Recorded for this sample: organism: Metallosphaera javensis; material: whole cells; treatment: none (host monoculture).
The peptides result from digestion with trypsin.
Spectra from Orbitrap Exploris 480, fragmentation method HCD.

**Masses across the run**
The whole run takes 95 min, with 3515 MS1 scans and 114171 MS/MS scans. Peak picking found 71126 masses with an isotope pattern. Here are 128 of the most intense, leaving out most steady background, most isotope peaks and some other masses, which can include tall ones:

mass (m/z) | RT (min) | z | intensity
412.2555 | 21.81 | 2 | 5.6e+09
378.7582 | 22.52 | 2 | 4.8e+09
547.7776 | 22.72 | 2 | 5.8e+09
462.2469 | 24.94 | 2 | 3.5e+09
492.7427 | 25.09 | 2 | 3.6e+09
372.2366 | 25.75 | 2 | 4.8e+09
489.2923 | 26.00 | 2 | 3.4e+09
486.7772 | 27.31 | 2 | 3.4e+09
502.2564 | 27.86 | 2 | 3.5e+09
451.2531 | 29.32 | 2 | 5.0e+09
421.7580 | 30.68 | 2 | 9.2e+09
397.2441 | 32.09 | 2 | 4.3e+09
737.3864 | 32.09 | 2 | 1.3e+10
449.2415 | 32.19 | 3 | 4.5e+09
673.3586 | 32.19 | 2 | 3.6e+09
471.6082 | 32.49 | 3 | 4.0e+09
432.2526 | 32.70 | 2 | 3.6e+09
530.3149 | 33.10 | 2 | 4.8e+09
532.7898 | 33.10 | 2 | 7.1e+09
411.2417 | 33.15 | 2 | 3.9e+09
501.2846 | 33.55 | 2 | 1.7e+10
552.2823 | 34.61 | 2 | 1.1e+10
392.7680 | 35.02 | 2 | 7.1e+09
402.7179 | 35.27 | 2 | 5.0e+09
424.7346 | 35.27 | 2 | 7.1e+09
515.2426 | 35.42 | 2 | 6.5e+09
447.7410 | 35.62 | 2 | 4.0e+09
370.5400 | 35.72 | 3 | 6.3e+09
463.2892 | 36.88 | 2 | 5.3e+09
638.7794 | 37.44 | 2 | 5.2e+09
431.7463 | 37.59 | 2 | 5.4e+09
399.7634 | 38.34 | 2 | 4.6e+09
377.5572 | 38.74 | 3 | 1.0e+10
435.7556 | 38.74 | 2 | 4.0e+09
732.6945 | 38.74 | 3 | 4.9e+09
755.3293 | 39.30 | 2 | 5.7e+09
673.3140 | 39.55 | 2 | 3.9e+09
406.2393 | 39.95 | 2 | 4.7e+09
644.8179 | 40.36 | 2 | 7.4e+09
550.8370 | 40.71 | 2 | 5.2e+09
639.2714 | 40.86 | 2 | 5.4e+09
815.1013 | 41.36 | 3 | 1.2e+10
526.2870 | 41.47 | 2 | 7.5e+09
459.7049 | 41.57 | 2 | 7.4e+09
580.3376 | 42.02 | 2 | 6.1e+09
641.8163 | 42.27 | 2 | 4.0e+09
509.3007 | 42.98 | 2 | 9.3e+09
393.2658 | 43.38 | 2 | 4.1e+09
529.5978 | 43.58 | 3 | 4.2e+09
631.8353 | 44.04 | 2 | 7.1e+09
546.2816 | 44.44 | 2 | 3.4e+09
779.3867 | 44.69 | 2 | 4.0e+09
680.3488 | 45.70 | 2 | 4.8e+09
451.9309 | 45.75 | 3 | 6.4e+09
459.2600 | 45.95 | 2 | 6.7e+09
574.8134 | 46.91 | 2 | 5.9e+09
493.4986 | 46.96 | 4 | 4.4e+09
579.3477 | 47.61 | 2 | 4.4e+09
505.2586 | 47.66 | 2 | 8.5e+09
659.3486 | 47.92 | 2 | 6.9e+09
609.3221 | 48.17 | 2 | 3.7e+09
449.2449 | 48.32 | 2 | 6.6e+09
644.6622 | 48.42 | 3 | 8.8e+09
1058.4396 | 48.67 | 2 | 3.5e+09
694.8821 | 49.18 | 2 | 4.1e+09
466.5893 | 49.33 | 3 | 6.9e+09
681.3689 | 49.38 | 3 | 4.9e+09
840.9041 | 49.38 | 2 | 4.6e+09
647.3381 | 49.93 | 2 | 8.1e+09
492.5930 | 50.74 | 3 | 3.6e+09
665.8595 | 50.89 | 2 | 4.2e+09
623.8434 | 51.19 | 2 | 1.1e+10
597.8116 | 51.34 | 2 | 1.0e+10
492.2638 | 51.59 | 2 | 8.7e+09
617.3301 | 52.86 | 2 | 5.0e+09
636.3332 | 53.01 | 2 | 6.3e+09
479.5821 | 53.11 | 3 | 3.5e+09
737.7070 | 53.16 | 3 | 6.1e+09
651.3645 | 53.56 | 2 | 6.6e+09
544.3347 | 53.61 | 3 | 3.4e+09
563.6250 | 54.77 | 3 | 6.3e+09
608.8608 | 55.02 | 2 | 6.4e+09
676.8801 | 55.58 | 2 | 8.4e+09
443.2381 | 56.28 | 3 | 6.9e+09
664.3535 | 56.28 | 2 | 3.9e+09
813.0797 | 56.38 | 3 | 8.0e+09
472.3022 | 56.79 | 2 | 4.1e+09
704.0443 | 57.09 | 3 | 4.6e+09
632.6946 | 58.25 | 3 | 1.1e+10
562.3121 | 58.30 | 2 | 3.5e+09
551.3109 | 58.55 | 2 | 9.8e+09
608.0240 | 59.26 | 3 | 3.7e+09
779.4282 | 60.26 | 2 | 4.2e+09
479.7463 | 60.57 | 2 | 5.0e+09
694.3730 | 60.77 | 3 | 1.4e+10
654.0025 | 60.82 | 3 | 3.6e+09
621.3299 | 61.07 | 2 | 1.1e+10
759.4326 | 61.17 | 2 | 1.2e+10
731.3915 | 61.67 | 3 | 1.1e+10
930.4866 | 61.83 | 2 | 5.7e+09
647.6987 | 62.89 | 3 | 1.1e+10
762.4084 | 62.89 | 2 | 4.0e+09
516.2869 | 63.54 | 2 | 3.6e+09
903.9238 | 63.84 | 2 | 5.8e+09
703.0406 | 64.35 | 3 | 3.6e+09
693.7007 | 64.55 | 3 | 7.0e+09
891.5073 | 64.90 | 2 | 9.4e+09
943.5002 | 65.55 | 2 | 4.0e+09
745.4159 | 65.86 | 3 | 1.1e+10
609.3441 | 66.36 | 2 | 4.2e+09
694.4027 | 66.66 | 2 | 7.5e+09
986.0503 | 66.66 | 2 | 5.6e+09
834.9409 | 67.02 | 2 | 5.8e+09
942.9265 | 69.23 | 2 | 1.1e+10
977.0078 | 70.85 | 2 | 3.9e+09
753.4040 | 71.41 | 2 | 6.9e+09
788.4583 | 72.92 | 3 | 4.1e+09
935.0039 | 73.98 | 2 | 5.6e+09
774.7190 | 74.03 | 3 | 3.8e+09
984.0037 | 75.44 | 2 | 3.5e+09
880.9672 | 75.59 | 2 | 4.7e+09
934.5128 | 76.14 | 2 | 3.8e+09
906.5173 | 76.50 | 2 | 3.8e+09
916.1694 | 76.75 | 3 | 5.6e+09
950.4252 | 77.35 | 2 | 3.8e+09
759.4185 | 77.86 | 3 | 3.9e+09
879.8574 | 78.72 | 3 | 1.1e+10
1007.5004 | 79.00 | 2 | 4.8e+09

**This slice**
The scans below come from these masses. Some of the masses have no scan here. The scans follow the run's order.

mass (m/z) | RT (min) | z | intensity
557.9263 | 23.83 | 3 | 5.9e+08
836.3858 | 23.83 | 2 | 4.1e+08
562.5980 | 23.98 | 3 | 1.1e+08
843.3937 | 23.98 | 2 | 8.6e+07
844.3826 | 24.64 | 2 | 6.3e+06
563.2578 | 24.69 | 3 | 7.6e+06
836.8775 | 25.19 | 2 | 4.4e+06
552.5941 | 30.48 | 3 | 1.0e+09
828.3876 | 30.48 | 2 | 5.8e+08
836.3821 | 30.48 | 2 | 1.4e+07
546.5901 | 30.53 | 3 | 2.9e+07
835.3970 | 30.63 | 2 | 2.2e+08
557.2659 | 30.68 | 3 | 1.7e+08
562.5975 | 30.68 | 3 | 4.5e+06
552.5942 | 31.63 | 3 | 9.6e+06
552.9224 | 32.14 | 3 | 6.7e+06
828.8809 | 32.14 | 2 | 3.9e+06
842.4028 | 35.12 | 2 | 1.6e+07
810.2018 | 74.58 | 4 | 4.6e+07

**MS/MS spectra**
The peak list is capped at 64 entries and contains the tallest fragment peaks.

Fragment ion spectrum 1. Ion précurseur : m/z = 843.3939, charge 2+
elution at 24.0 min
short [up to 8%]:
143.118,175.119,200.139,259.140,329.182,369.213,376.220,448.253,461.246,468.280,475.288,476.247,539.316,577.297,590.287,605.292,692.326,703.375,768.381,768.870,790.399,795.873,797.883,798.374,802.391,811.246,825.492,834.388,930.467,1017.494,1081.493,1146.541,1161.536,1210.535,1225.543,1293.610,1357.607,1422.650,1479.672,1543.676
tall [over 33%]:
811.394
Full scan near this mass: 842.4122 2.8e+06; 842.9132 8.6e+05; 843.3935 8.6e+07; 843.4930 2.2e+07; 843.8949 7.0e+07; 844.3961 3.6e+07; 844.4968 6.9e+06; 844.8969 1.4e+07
Ions assigned: 175.12 [y1+] | 461.25 [y4+] | 590.29 [y5+] | 703.38 [y6+] | 790.40 [y7+] | 1081.49 [y10+] | 1210.54 [y11+] | 1357.61 [y12+] | 1543.68 [y14+] | 200.14 [b2+] | 329.18 [b3+] | 476.25 [b4+] | 605.29 [b5+] | 692.33 [b6+] | 1225.54 [b11+] | 259.14 [y2-NH3+] | 930.47 [y9-CH4SO+] | 1017.49 [y10-CH4SO+] | 1146.54 [y11-CH4SO+] | 1293.61 [y12-CH4SO+] | 1422.65 [y13-CH4SO+] | 1479.67 [y14-CH4SO+] | 1161.54 [b11-CH4SO+] | 448.25 [a4+] | 577.30 [a5+] | 811.39 [precursor-CH4SO++] | 834.39 [precursor-H2O++]
Call: K[Methyl]GEFESGM[Oxidation]SLEGQTR [fairly confident, 90%]

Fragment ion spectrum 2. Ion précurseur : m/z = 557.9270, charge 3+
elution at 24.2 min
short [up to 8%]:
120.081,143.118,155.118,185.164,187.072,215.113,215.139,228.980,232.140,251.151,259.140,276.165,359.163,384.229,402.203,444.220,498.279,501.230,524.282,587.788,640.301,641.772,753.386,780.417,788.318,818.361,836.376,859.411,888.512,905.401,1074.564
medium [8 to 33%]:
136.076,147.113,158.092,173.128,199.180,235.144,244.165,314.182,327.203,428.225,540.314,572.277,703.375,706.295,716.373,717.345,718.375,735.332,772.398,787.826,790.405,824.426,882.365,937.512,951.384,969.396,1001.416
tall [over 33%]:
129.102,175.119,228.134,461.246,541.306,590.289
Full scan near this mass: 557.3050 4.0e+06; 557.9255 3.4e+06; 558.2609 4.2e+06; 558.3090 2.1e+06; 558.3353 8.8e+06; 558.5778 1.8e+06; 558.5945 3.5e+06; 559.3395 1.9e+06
Compared with scan 1, this peptide measures about 14.01 Da lighter. Shared peaks include scan 1's y1+, y4+, y5+, y6+ and y7+.
Ions assigned: 175.12 [y1+] | 276.17 [y2+] | 461.25 [y4+] | 590.29 [y5+] | 703.38 [y6+] | 790.41 [y7+] | 735.33 [b7+] | 882.37 [b8+] | 969.40 [b9+] | 158.09 [y1-NH3+] | 259.14 [y2-NH3+] | 572.28 [y5-H2O+] | 772.40 [y7-H2O+] | 444.22 [b4-H2O+] | 359.16 [b7-H2O++] | 905.40 [b9-CH4SO+] | 951.38 [b9-H2O+] | 187.07 [internal GE] | 120.08 [imm(F)]
Call: KGEFESGM[Oxidation]SLEGQTR [confident, 99%]

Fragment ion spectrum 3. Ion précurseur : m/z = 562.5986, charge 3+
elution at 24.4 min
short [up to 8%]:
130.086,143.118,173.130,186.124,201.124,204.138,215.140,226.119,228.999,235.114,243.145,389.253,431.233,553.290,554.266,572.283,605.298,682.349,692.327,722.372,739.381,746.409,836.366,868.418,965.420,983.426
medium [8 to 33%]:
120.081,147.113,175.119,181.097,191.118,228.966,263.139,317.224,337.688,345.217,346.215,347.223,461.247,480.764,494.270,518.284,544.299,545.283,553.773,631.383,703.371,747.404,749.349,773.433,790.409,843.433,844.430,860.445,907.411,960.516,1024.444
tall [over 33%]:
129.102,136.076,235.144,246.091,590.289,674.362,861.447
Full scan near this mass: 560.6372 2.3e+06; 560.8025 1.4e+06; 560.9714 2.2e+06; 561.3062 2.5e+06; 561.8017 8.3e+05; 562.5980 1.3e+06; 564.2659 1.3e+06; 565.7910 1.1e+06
Ions assigned: 175.12 [y1+] | 461.25 [y4+] | 590.29 [y5+] | 703.37 [y6+] | 790.41 [y7+] | 186.12 [b2+] | 605.30 [b5+] | 692.33 [b6+] | 749.35 [b7+] | 983.43 [b9+] | 572.28 [y5-H2O+] | 965.42 [b9-H2O+] | 120.08 [imm(F)]
Call: KGEFE[Methyl]SGM[Oxidation]SLEGQTR [tentative, 40%] or KGE[Methyl]FESGM[Oxidation]SLEGQTR [doubtful, 35%] or K[Methyl]GEFESGM[Oxidation]SLEGQTR [doubtful, 10%]

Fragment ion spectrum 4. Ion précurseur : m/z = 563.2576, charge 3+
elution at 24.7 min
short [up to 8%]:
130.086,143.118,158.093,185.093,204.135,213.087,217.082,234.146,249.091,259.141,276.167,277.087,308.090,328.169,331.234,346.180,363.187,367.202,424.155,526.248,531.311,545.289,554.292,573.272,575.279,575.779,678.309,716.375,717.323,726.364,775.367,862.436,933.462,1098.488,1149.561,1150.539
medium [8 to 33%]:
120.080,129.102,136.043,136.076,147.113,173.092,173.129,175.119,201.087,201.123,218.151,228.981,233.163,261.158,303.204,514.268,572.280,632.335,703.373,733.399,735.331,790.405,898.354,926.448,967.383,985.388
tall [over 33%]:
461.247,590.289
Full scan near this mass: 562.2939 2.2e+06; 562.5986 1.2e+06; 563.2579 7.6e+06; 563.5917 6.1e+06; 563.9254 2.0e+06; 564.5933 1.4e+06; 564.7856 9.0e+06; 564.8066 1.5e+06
Relative to scan 2, this peptide measures about 15.99 Da heavier. Shared peaks include scan 2's b7+, y1+, y2+, y4+, y5+, y6+ and y7+. Shifted by that mass: scan 2's b8+ to 898.35, b9+ to 985.39.
Ions assigned: 175.12 [y1+] | 276.17 [y2+] | 461.25 [y4+] | 590.29 [y5+] | 703.37 [y6+] | 790.41 [y7+] | 678.31 [b6+] | 735.33 [b7+] | 898.35 [b8+] | 985.39 [b9+] | 158.09 [y1-NH3+] | 259.14 [y2-NH3+] | 572.28 [y5-H2O+] | 573.27 [b5-H2O+] | 717.32 [b7-H2O+] | 967.38 [b9-H2O+] | 173.13 [internal SL-CO] | 201.12 [internal SL] | 217.08 [internal ES] | 308.09 [internal SGM[Dioxidation]] | 120.08 [imm(F)]
Call: KGEFESGM[Dioxidation]SLEGQTR [fairly confident, 90%]

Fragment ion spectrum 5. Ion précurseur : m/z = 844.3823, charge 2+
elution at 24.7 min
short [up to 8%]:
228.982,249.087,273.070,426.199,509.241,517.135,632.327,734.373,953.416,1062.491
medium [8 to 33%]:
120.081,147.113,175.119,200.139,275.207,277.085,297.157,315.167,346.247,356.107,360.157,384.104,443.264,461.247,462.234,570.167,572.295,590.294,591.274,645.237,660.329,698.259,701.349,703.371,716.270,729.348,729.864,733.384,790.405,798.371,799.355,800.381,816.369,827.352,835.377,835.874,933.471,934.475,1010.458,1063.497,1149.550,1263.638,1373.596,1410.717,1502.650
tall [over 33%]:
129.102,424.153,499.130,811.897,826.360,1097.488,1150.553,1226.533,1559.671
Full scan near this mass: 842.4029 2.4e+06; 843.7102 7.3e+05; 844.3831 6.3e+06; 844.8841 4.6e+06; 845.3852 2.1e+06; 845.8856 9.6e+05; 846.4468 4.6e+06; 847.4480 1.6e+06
The same neutral mass as scan 4, at another charge and at about the same time. Shared peaks include that scan's y1+, y4+, y5+, y6+ and y7+.
Ions assigned: 175.12 [y1+] | 461.25 [y4+] | 590.29 [y5+] | 703.37 [y6+] | 790.41 [y7+] | 1010.46 [y9+] | 1097.49 [y10+] | 1226.53 [y11+] | 1373.60 [y12+] | 1502.65 [y13+] | 1559.67 [y14+] | 315.17 [b3+] | 462.23 [b4+] | 591.27 [b5+] | 297.16 [b3-H2O+] | 835.38 [precursor-H2O++] | 835.87 [precursor-NH3++] | 120.08 [imm(F)]
Call: KGEFESGM[Dioxidation]SLEGQTR [fairly confident, 90%]

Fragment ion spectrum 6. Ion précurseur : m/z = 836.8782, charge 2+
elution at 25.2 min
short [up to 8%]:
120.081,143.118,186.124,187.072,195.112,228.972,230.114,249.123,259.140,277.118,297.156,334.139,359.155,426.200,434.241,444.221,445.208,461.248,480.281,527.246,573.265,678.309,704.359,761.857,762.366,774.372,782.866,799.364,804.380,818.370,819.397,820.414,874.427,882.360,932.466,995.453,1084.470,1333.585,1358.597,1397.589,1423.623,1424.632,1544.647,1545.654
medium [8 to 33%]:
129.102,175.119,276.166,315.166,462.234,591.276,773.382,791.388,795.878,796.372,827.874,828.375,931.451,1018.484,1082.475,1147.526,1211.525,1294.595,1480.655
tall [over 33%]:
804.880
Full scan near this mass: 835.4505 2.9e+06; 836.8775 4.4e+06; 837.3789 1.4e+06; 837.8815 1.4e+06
Against scan 2, this peptide measures about 0.98 Da heavier. The peaks in common include that scan's b8+, y1+ and y2+. Shifted by that mass: scan 2's y6+ to 704.36, y7+ to 791.39.
Ions assigned: 175.12 [y1+] | 276.17 [y2+] | 704.36 [y6+] | 791.39 [y7+] | 995.45 [y9+] | 1358.60 [y12+] | 1544.65 [y14+] | 186.12 [b2+] | 315.17 [b3+] | 462.23 [b4+] | 591.28 [b5+] | 678.31 [b6+] | 882.36 [b8+] | 1082.48 [b10+] | 1211.53 [b11+] | 1397.59 [b13+] | 259.14 [y2-NH3+] | 773.38 [y7-H2O+] | 874.43 [y8-CH4SO+] | 931.45 [y9-CH4SO+] | 1018.48 [y10-CH4SO+] | 1147.53 [y11-CH4SO+] | 1294.60 [y12-CH4SO+] | 1480.66 [y14-CH4SO+] | 297.16 [b3-H2O+] | 444.22 [b4-H2O+] | 445.21 [b4-NH3+] | 573.27 [b5-H2O+] | 818.37 [b8-CH4SO+] | 1333.59 [b13-CH4SO+] | 434.24 [a4+] | 804.88 [precursor-CH4SO++] | 827.87 [precursor-H2O++] | 187.07 [internal GE] | 249.12 [internal EF-CO] | 277.12 [internal EF] | 334.14 [internal GEF] | 120.08 [imm(F)] | 828.38 [precursor-H2O++ iso1] | 1545.65 [y14+ iso1]
Call: KGEFESGM[Oxidation]SLEGQ[Deamidated]TR [leaning, 80%] or something unlisted [doubtful, 20%]

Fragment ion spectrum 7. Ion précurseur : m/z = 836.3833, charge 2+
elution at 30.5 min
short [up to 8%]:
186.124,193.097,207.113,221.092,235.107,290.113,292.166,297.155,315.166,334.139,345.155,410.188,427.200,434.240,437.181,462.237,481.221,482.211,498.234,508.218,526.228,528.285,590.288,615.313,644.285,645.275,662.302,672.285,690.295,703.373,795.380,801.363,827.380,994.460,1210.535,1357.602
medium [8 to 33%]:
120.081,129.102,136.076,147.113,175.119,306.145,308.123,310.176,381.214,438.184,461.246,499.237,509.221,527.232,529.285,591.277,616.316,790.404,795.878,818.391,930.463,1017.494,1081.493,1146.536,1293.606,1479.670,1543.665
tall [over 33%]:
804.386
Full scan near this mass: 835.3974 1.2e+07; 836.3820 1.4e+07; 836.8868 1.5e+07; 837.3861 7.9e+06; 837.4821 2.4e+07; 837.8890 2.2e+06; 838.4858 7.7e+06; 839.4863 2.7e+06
The same neutral mass as scan 2, in a different charge state, but 6 min later. The peaks in common include that scan's y1+, y4+, y5+, y6+ and y7+.
Ions assigned: 175.12 [y1+] | 461.25 [y4+] | 590.29 [y5+] | 703.37 [y6+] | 790.40 [y7+] | 994.46 [y9+] | 1081.49 [y10+] | 1210.54 [y11+] | 1357.60 [y12+] | 1543.67 [y14+] | 186.12 [b2+] | 315.17 [b3+] | 462.24 [b4+] | 591.28 [b5+] | 930.46 [y9-CH4SO+] | 1017.49 [y10-CH4SO+] | 1146.54 [y11-CH4SO+] | 1293.61 [y12-CH4SO+] | 1479.67 [y14-CH4SO+] | 297.16 [b3-H2O+] | 690.30 [b13-NH3++] | 434.24 [a4+] | 804.39 [precursor-CH4SO++] | 827.38 [precursor-H2O++] | 334.14 [internal GEF] | 120.08 [imm(F)]
Call: KGEFESGM[Oxidation]SLEGQTR [confident, 99%]

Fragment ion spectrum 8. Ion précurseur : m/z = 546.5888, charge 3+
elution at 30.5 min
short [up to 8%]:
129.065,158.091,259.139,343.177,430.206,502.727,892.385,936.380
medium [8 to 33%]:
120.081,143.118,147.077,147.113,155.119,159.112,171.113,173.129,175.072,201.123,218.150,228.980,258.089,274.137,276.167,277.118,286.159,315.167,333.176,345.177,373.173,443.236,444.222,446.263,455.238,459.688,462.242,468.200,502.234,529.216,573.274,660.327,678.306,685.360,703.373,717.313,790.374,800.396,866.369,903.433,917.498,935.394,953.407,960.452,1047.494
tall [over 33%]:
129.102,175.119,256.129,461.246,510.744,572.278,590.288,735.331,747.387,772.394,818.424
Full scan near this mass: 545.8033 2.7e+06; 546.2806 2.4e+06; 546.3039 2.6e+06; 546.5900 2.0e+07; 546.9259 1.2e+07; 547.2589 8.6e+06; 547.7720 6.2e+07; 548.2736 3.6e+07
Compared with scan 7, the neutral mass is about 34.01 Da lighter. Shared peaks include scan 7's b3+, y1+, y4+, y5+ and y6+. Moved by the same mass: that scan's y9+ to 960.45, y10+ to 1047.49.
Ions assigned: 175.12 [y1+] | 276.17 [y2+] | 461.25 [y4+] | 590.29 [y5+] | 703.37 [y6+] | 772.39 [y7+] | 903.43 [y8+] | 960.45 [y9+] | 1047.49 [y10+] | 315.17 [b3+] | 678.31 [b6+] | 735.33 [b7+] | 866.37 [b8+] | 935.39 [b9+] | 468.20 [b9++] | 158.09 [y1-NH3+] | 259.14 [y2-NH3+] | 443.24 [y4-H2O+] | 572.28 [y5-H2O+] | 685.36 [y6-H2O+] | 444.22 [b4-H2O+] | 717.31 [b7-H2O+] | 459.69 [b9-NH3++] | 258.09 [internal GMS[Dehydrated]] | 277.12 [internal EF] | 120.08 [imm(F)]
Call: KGEFESGMS[Dehydrated]LEGQTR [leaning, 80%] or KGEFESGMSLE[Dehydrated]GQTR [doubtful, 5%] or something unlisted [doubtful, 15%]

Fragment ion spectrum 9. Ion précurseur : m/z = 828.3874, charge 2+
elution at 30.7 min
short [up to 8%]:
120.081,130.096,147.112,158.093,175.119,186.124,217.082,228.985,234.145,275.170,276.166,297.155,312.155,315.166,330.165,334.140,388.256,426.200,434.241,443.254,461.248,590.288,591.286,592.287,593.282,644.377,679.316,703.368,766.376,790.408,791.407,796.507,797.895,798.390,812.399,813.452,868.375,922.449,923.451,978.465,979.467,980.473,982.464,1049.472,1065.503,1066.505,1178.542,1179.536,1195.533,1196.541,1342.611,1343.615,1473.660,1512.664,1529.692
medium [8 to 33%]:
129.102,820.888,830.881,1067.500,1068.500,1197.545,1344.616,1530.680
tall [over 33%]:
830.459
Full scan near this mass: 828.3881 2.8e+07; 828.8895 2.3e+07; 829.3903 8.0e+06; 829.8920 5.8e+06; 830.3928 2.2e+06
Compared with scan 7, this peptide measures about 15.99 Da lighter. Shared peaks include that scan's b2+, b3+, b5+, y1+, y4+, y5+, y6+ and y7+. Moved by the same mass: scan 7's y9+ to 978.47, y10+ to 1065.50.
Ions assigned: 175.12 [y1+] | 276.17 [y2+] | 461.25 [y4+] | 590.29 [y5+] | 703.37 [y6+] | 790.41 [y7+] | 978.47 [y9+] | 1065.50 [y10+] | 186.12 [b2+] | 315.17 [b3+] | 591.29 [b5+] | 1066.51 [b10+] | 1195.53 [b11+] | 158.09 [y1-NH3+] | 297.16 [b3-H2O+] | 1049.47 [b10-NH3+] | 120.08 [imm(F)]
Call: KGEFESGMSLEGQTR [confident, 99%]

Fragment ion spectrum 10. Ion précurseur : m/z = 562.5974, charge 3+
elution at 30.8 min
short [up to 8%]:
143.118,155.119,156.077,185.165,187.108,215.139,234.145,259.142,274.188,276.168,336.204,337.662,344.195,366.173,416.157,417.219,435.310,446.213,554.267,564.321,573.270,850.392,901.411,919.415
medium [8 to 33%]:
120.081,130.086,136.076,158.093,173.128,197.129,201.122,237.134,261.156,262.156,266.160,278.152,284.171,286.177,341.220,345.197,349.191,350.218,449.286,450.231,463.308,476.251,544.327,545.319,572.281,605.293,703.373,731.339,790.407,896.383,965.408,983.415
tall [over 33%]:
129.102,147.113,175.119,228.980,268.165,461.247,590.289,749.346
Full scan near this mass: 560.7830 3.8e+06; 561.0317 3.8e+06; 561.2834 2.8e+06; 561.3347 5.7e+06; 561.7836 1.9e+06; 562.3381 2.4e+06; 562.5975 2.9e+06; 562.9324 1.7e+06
Ions assigned: 175.12 [y1+] | 276.17 [y2+] | 461.25 [y4+] | 590.29 [y5+] | 703.37 [y6+] | 790.41 [y7+] | 476.25 [b4+] | 605.29 [b5+] | 749.35 [b7+] | 896.38 [b8+] | 983.42 [b9+] | 158.09 [y1-NH3+] | 259.14 [y2-NH3+] | 572.28 [y5-H2O+] | 337.66 [b6-H2O++] | 731.34 [b7-H2O+] | 366.17 [b7-H2O++] | 919.42 [b9-CH4SO+] | 965.41 [b9-H2O+] | 173.13 [internal SL-CO] | 201.12 [internal SL] | 120.08 [imm(F)]
Call: KGE[Methyl]FESGM[Oxidation]SLEGQTR [tentative, 45%] or K[Methyl]GEFESGM[Oxidation]SLEGQTR [doubtful, 30%] or KGEFE[Methyl]SGM[Oxidation]SLEGQTR [doubtful, 5%] or something unlisted [doubtful, 20%]

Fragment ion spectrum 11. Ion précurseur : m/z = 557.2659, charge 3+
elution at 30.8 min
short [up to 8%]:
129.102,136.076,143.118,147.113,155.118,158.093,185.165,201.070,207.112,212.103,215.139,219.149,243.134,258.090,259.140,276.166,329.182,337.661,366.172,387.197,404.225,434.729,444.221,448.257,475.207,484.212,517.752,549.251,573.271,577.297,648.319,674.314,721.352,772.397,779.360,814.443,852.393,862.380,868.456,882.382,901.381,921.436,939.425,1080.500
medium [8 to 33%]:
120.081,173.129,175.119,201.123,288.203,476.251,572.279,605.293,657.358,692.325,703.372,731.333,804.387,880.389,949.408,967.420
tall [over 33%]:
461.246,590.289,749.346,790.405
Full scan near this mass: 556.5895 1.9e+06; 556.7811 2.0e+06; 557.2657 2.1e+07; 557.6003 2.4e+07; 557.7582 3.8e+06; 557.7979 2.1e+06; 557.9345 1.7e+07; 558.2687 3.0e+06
Compared with scan 9, this peptide measures about 14.02 Da heavier. Shared peaks include that scan's y1+, y2+, y4+, y5+, y6+ and y7+. Shifted by that mass: scan 9's b3+ to 329.18, b5+ to 605.29, b10+ to 1080.50.
Ions assigned: 175.12 [y1+] | 276.17 [y2+] | 404.23 [y3+] | 461.25 [y4+] | 590.29 [y5+] | 703.37 [y6+] | 790.41 [y7+] | 329.18 [b3+] | 476.25 [b4+] | 605.29 [b5+] | 692.33 [b6+] | 749.35 [b7+] | 880.39 [b8+] | 967.42 [b9+] | 484.21 [b9++] | 1080.50 [b10+] | 158.09 [y1-NH3+] | 259.14 [y2-NH3+] | 387.20 [y3-NH3+] | 444.22 [y4-NH3+] | 572.28 [y5-H2O+] | 772.40 [y7-H2O+] | 674.31 [b6-H2O+] | 337.66 [b6-H2O++] | 731.33 [b7-H2O+] | 366.17 [b7-H2O++] | 862.38 [b8-H2O+] | 949.41 [b9-H2O+] | 475.21 [b9-H2O++] | 448.26 [a4+] | 577.30 [a5+] | 721.35 [a7+] | 852.39 [a8+] | 939.43 [a9+] | 173.13 [internal SL-CO] | 201.12 [internal SL] | 215.14 [internal LE-CO] | 243.13 [internal LE] | 120.08 [imm(F)]
Call: K[Methyl]GEFESGMSLEGQTR [tentative, 50%] or KGE[Methyl]FESGMSLEGQTR [doubtful, 35%] or something unlisted [doubtful, 15%]

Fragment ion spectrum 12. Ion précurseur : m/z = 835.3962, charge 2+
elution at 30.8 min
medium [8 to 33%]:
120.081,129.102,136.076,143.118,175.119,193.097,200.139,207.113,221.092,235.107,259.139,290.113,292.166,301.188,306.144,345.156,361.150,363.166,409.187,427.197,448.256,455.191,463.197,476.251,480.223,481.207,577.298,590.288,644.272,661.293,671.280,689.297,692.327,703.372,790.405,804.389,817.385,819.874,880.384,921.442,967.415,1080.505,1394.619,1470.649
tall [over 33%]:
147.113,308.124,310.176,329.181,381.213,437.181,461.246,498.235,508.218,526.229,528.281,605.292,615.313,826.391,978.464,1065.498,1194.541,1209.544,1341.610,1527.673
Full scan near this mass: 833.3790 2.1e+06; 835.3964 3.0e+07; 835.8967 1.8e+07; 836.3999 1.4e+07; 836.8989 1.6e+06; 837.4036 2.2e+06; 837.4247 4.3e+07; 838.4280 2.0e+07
Relative to scan 9, this peptide measures about 14.02 Da heavier. The peaks in common include scan 9's y1+, y4+, y5+, y6+, y7+, y9+ and y10+. Shifted by that mass: that scan's b2+ to 200.14, b3+ to 329.18, b5+ to 605.29, b10+ to 1080.51, b11+ to 1209.54.
Ions assigned: 175.12 [y1+] | 461.25 [y4+] | 590.29 [y5+] | 703.37 [y6+] | 790.41 [y7+] | 921.44 [y8+] | 978.46 [y9+] | 1065.50 [y10+] | 1194.54 [y11+] | 1341.61 [y12+] | 1470.65 [y13+] | 1527.67 [y14+] | 200.14 [b2+] | 329.18 [b3+] | 476.25 [b4+] | 605.29 [b5+] | 692.33 [b6+] | 880.38 [b8+] | 967.42 [b9+] | 1080.51 [b10+] | 1209.54 [b11+] | 1394.62 [b13+] | 259.14 [y2-NH3+] | 689.30 [b13-NH3++] | 301.19 [a3+] | 448.26 [a4+] | 577.30 [a5+] | 826.39 [precursor-H2O++] | 120.08 [imm(F)]
Call: K[Methyl]GEFESGMSLEGQTR [fairly confident, 90%]

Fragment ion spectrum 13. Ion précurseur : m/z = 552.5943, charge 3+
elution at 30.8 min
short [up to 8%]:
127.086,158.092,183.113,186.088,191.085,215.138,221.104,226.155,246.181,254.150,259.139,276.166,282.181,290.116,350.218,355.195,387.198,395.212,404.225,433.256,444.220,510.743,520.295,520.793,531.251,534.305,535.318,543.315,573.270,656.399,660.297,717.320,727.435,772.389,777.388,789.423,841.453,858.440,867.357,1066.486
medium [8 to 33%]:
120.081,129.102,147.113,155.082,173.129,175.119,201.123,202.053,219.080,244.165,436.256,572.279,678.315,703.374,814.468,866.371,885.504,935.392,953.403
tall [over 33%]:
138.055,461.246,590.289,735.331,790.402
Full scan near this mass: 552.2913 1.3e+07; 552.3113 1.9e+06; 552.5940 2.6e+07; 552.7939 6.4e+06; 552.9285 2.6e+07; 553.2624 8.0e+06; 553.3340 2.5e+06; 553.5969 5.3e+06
The same neutral mass as scan 9, at another charge and at about the same time. Recurring here: scan 9's b10+, y1+, y2+, y4+, y5+, y6+ and y7+.
Ions assigned: 175.12 [y1+] | 276.17 [y2+] | 404.23 [y3+] | 461.25 [y4+] | 590.29 [y5+] | 703.37 [y6+] | 790.40 [y7+] | 678.32 [b6+] | 735.33 [b7+] | 866.37 [b8+] | 953.40 [b9+] | 1066.49 [b10+] | 158.09 [y1-NH3+] | 259.14 [y2-NH3+] | 387.20 [y3-NH3+] | 572.28 [y5-H2O+] | 772.39 [y7-H2O+] | 444.22 [b4-H2O+] | 573.27 [b5-H2O+] | 660.30 [b6-H2O+] | 717.32 [b7-H2O+] | 935.39 [b9-H2O+] | 173.13 [internal SL-CO] | 183.11 [internal SL-H2O] | 186.09 [internal GQ] | 201.12 [internal SL] | 120.08 [imm(F)]
Call: KGEFESGMSLEGQTR [confident, 99%]
Likely interfering peptide: AM[Oxidation]ASALGLEPK (2+), giving 147.11 [y1+] | 219.08 [b2+] | 244.17 [y2+] | 290.12 [b3+] | 543.32 [y5+] | 656.40 [y6+] | 727.44 [y7+] | 814.47 [y8+] | 885.50 [y9+]

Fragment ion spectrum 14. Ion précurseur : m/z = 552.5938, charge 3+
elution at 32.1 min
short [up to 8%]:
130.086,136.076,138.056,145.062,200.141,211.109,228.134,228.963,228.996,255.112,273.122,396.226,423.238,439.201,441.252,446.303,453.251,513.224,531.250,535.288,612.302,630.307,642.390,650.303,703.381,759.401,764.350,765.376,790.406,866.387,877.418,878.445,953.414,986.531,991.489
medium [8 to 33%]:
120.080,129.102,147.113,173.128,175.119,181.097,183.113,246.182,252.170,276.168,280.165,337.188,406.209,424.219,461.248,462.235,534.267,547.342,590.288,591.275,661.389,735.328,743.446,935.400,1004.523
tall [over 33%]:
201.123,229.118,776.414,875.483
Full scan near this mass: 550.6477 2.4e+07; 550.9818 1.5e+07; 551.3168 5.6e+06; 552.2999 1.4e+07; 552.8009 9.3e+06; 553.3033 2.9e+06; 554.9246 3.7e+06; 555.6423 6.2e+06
Same neutral mass as scan 9, in a different charge state. Shared peaks include scan 9's b5+, y1+, y2+, y4+, y5+, y6+ and y7+.
Ions assigned: 175.12 [y1+] | 276.17 [y2+] | 461.25 [y4+] | 590.29 [y5+] | 703.38 [y6+] | 790.41 [y7+] | 764.35 [y14++] | 462.24 [b4+] | 591.28 [b5+] | 735.33 [b7+] | 866.39 [b8+] | 953.41 [b9+] | 935.40 [b9-H2O+] | 120.08 [imm(F)]
Call: KGEFESGMSLEGQTR [confident, 99%]

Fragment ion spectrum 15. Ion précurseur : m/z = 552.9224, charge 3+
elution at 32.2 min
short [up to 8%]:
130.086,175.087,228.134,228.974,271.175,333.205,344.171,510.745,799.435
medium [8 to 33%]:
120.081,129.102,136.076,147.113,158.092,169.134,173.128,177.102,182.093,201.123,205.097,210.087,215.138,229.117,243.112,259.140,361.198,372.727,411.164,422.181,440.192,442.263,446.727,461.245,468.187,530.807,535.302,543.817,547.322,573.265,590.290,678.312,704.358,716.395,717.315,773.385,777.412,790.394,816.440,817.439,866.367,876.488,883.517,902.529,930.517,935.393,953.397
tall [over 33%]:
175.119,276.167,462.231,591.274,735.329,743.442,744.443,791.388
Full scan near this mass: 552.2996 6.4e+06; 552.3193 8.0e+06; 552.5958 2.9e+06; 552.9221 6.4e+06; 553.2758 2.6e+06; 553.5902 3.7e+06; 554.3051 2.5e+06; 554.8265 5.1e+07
Against scan 13, this peptide measures about 0.98 Da heavier. Shared peaks include that scan's b6+, b7+, b8+, b9+, y1+ and y2+. Moved by the same mass: that scan's y6+ to 704.36, y7+ to 791.39.
Ions assigned: 175.12 [y1+] | 276.17 [y2+] | 704.36 [y6+] | 791.39 [y7+] | 462.23 [b4+] | 591.27 [b5+] | 678.31 [b6+] | 735.33 [b7+] | 866.37 [b8+] | 953.40 [b9+] | 158.09 [y1-NH3+] | 259.14 [y2-NH3+] | 344.17 [y6-NH3++] | 773.39 [y7-H2O+] | 573.27 [b5-H2O+] | 717.32 [b7-H2O+] | 935.39 [b9-H2O+] | 173.13 [internal SL-CO] | 201.12 [internal SL] | 120.08 [imm(F)]
Call: KGEFESGMSLEGQ[Deamidated]TR [confident, 98%]

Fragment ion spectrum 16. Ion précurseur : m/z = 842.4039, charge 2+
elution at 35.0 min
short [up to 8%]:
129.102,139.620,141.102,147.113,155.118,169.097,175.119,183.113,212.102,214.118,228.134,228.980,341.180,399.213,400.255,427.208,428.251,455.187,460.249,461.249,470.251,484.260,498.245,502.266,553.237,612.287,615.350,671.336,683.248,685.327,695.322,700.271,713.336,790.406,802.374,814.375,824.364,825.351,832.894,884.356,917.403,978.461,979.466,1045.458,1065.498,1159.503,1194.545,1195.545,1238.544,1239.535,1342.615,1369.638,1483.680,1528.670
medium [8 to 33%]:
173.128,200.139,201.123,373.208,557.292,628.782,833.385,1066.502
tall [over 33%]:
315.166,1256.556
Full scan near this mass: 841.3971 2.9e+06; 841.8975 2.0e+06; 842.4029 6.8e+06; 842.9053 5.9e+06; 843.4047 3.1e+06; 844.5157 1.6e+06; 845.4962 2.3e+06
Ions assigned: 175.12 [y1+] | 461.25 [y4+] | 790.41 [y7+] | 978.46 [y9+] | 1065.50 [y10+] | 1194.55 [y11+] | 200.14 [b2+] | 612.29 [b11++] | 183.11 [b2-NH3+]
Call: K[Methyl]GE[Methyl]FESGMSLEGQTR [doubtful, 30%] or something unlisted [leaning, 70%]

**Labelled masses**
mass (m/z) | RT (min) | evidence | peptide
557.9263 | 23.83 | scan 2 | KGEFESGM[Oxidation]SLEGQTR
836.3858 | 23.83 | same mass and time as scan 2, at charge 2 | KGEFESGM[Oxidation]SLEGQTR
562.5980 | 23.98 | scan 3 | KGEFE[Methyl]SGM[Oxidation]SLEGQTR (site uncertain)
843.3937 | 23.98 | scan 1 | K[Methyl]GEFESGM[Oxidation]SLEGQTR
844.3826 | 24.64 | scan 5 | KGEFESGM[Dioxidation]SLEGQTR
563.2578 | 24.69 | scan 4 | KGEFESGM[Dioxidation]SLEGQTR
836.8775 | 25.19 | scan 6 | KGEFESGM[Oxidation]SLEGQ[Deamidated]TR (uncertain)
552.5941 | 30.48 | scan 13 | KGEFESGMSLEGQTR
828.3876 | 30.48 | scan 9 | KGEFESGMSLEGQTR
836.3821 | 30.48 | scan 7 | KGEFESGM[Oxidation]SLEGQTR
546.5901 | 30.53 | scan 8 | KGEFESGMS[Dehydrated]LEGQTR (site uncertain)
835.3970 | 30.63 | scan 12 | K[Methyl]GEFESGMSLEGQTR
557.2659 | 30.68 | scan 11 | K[Methyl]GEFESGMSLEGQTR (site uncertain)
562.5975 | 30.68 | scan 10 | KGE[Methyl]FESGM[Oxidation]SLEGQTR (site uncertain)
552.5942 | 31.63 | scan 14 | KGEFESGMSLEGQTR
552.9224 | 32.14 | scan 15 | KGEFESGMSLEGQ[Deamidated]TR
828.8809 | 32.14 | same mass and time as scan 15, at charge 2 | KGEFESGMSLEGQ[Deamidated]TR
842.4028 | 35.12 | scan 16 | K[Methyl]GE[Methyl]FESGMSLEGQTR (only a guess)
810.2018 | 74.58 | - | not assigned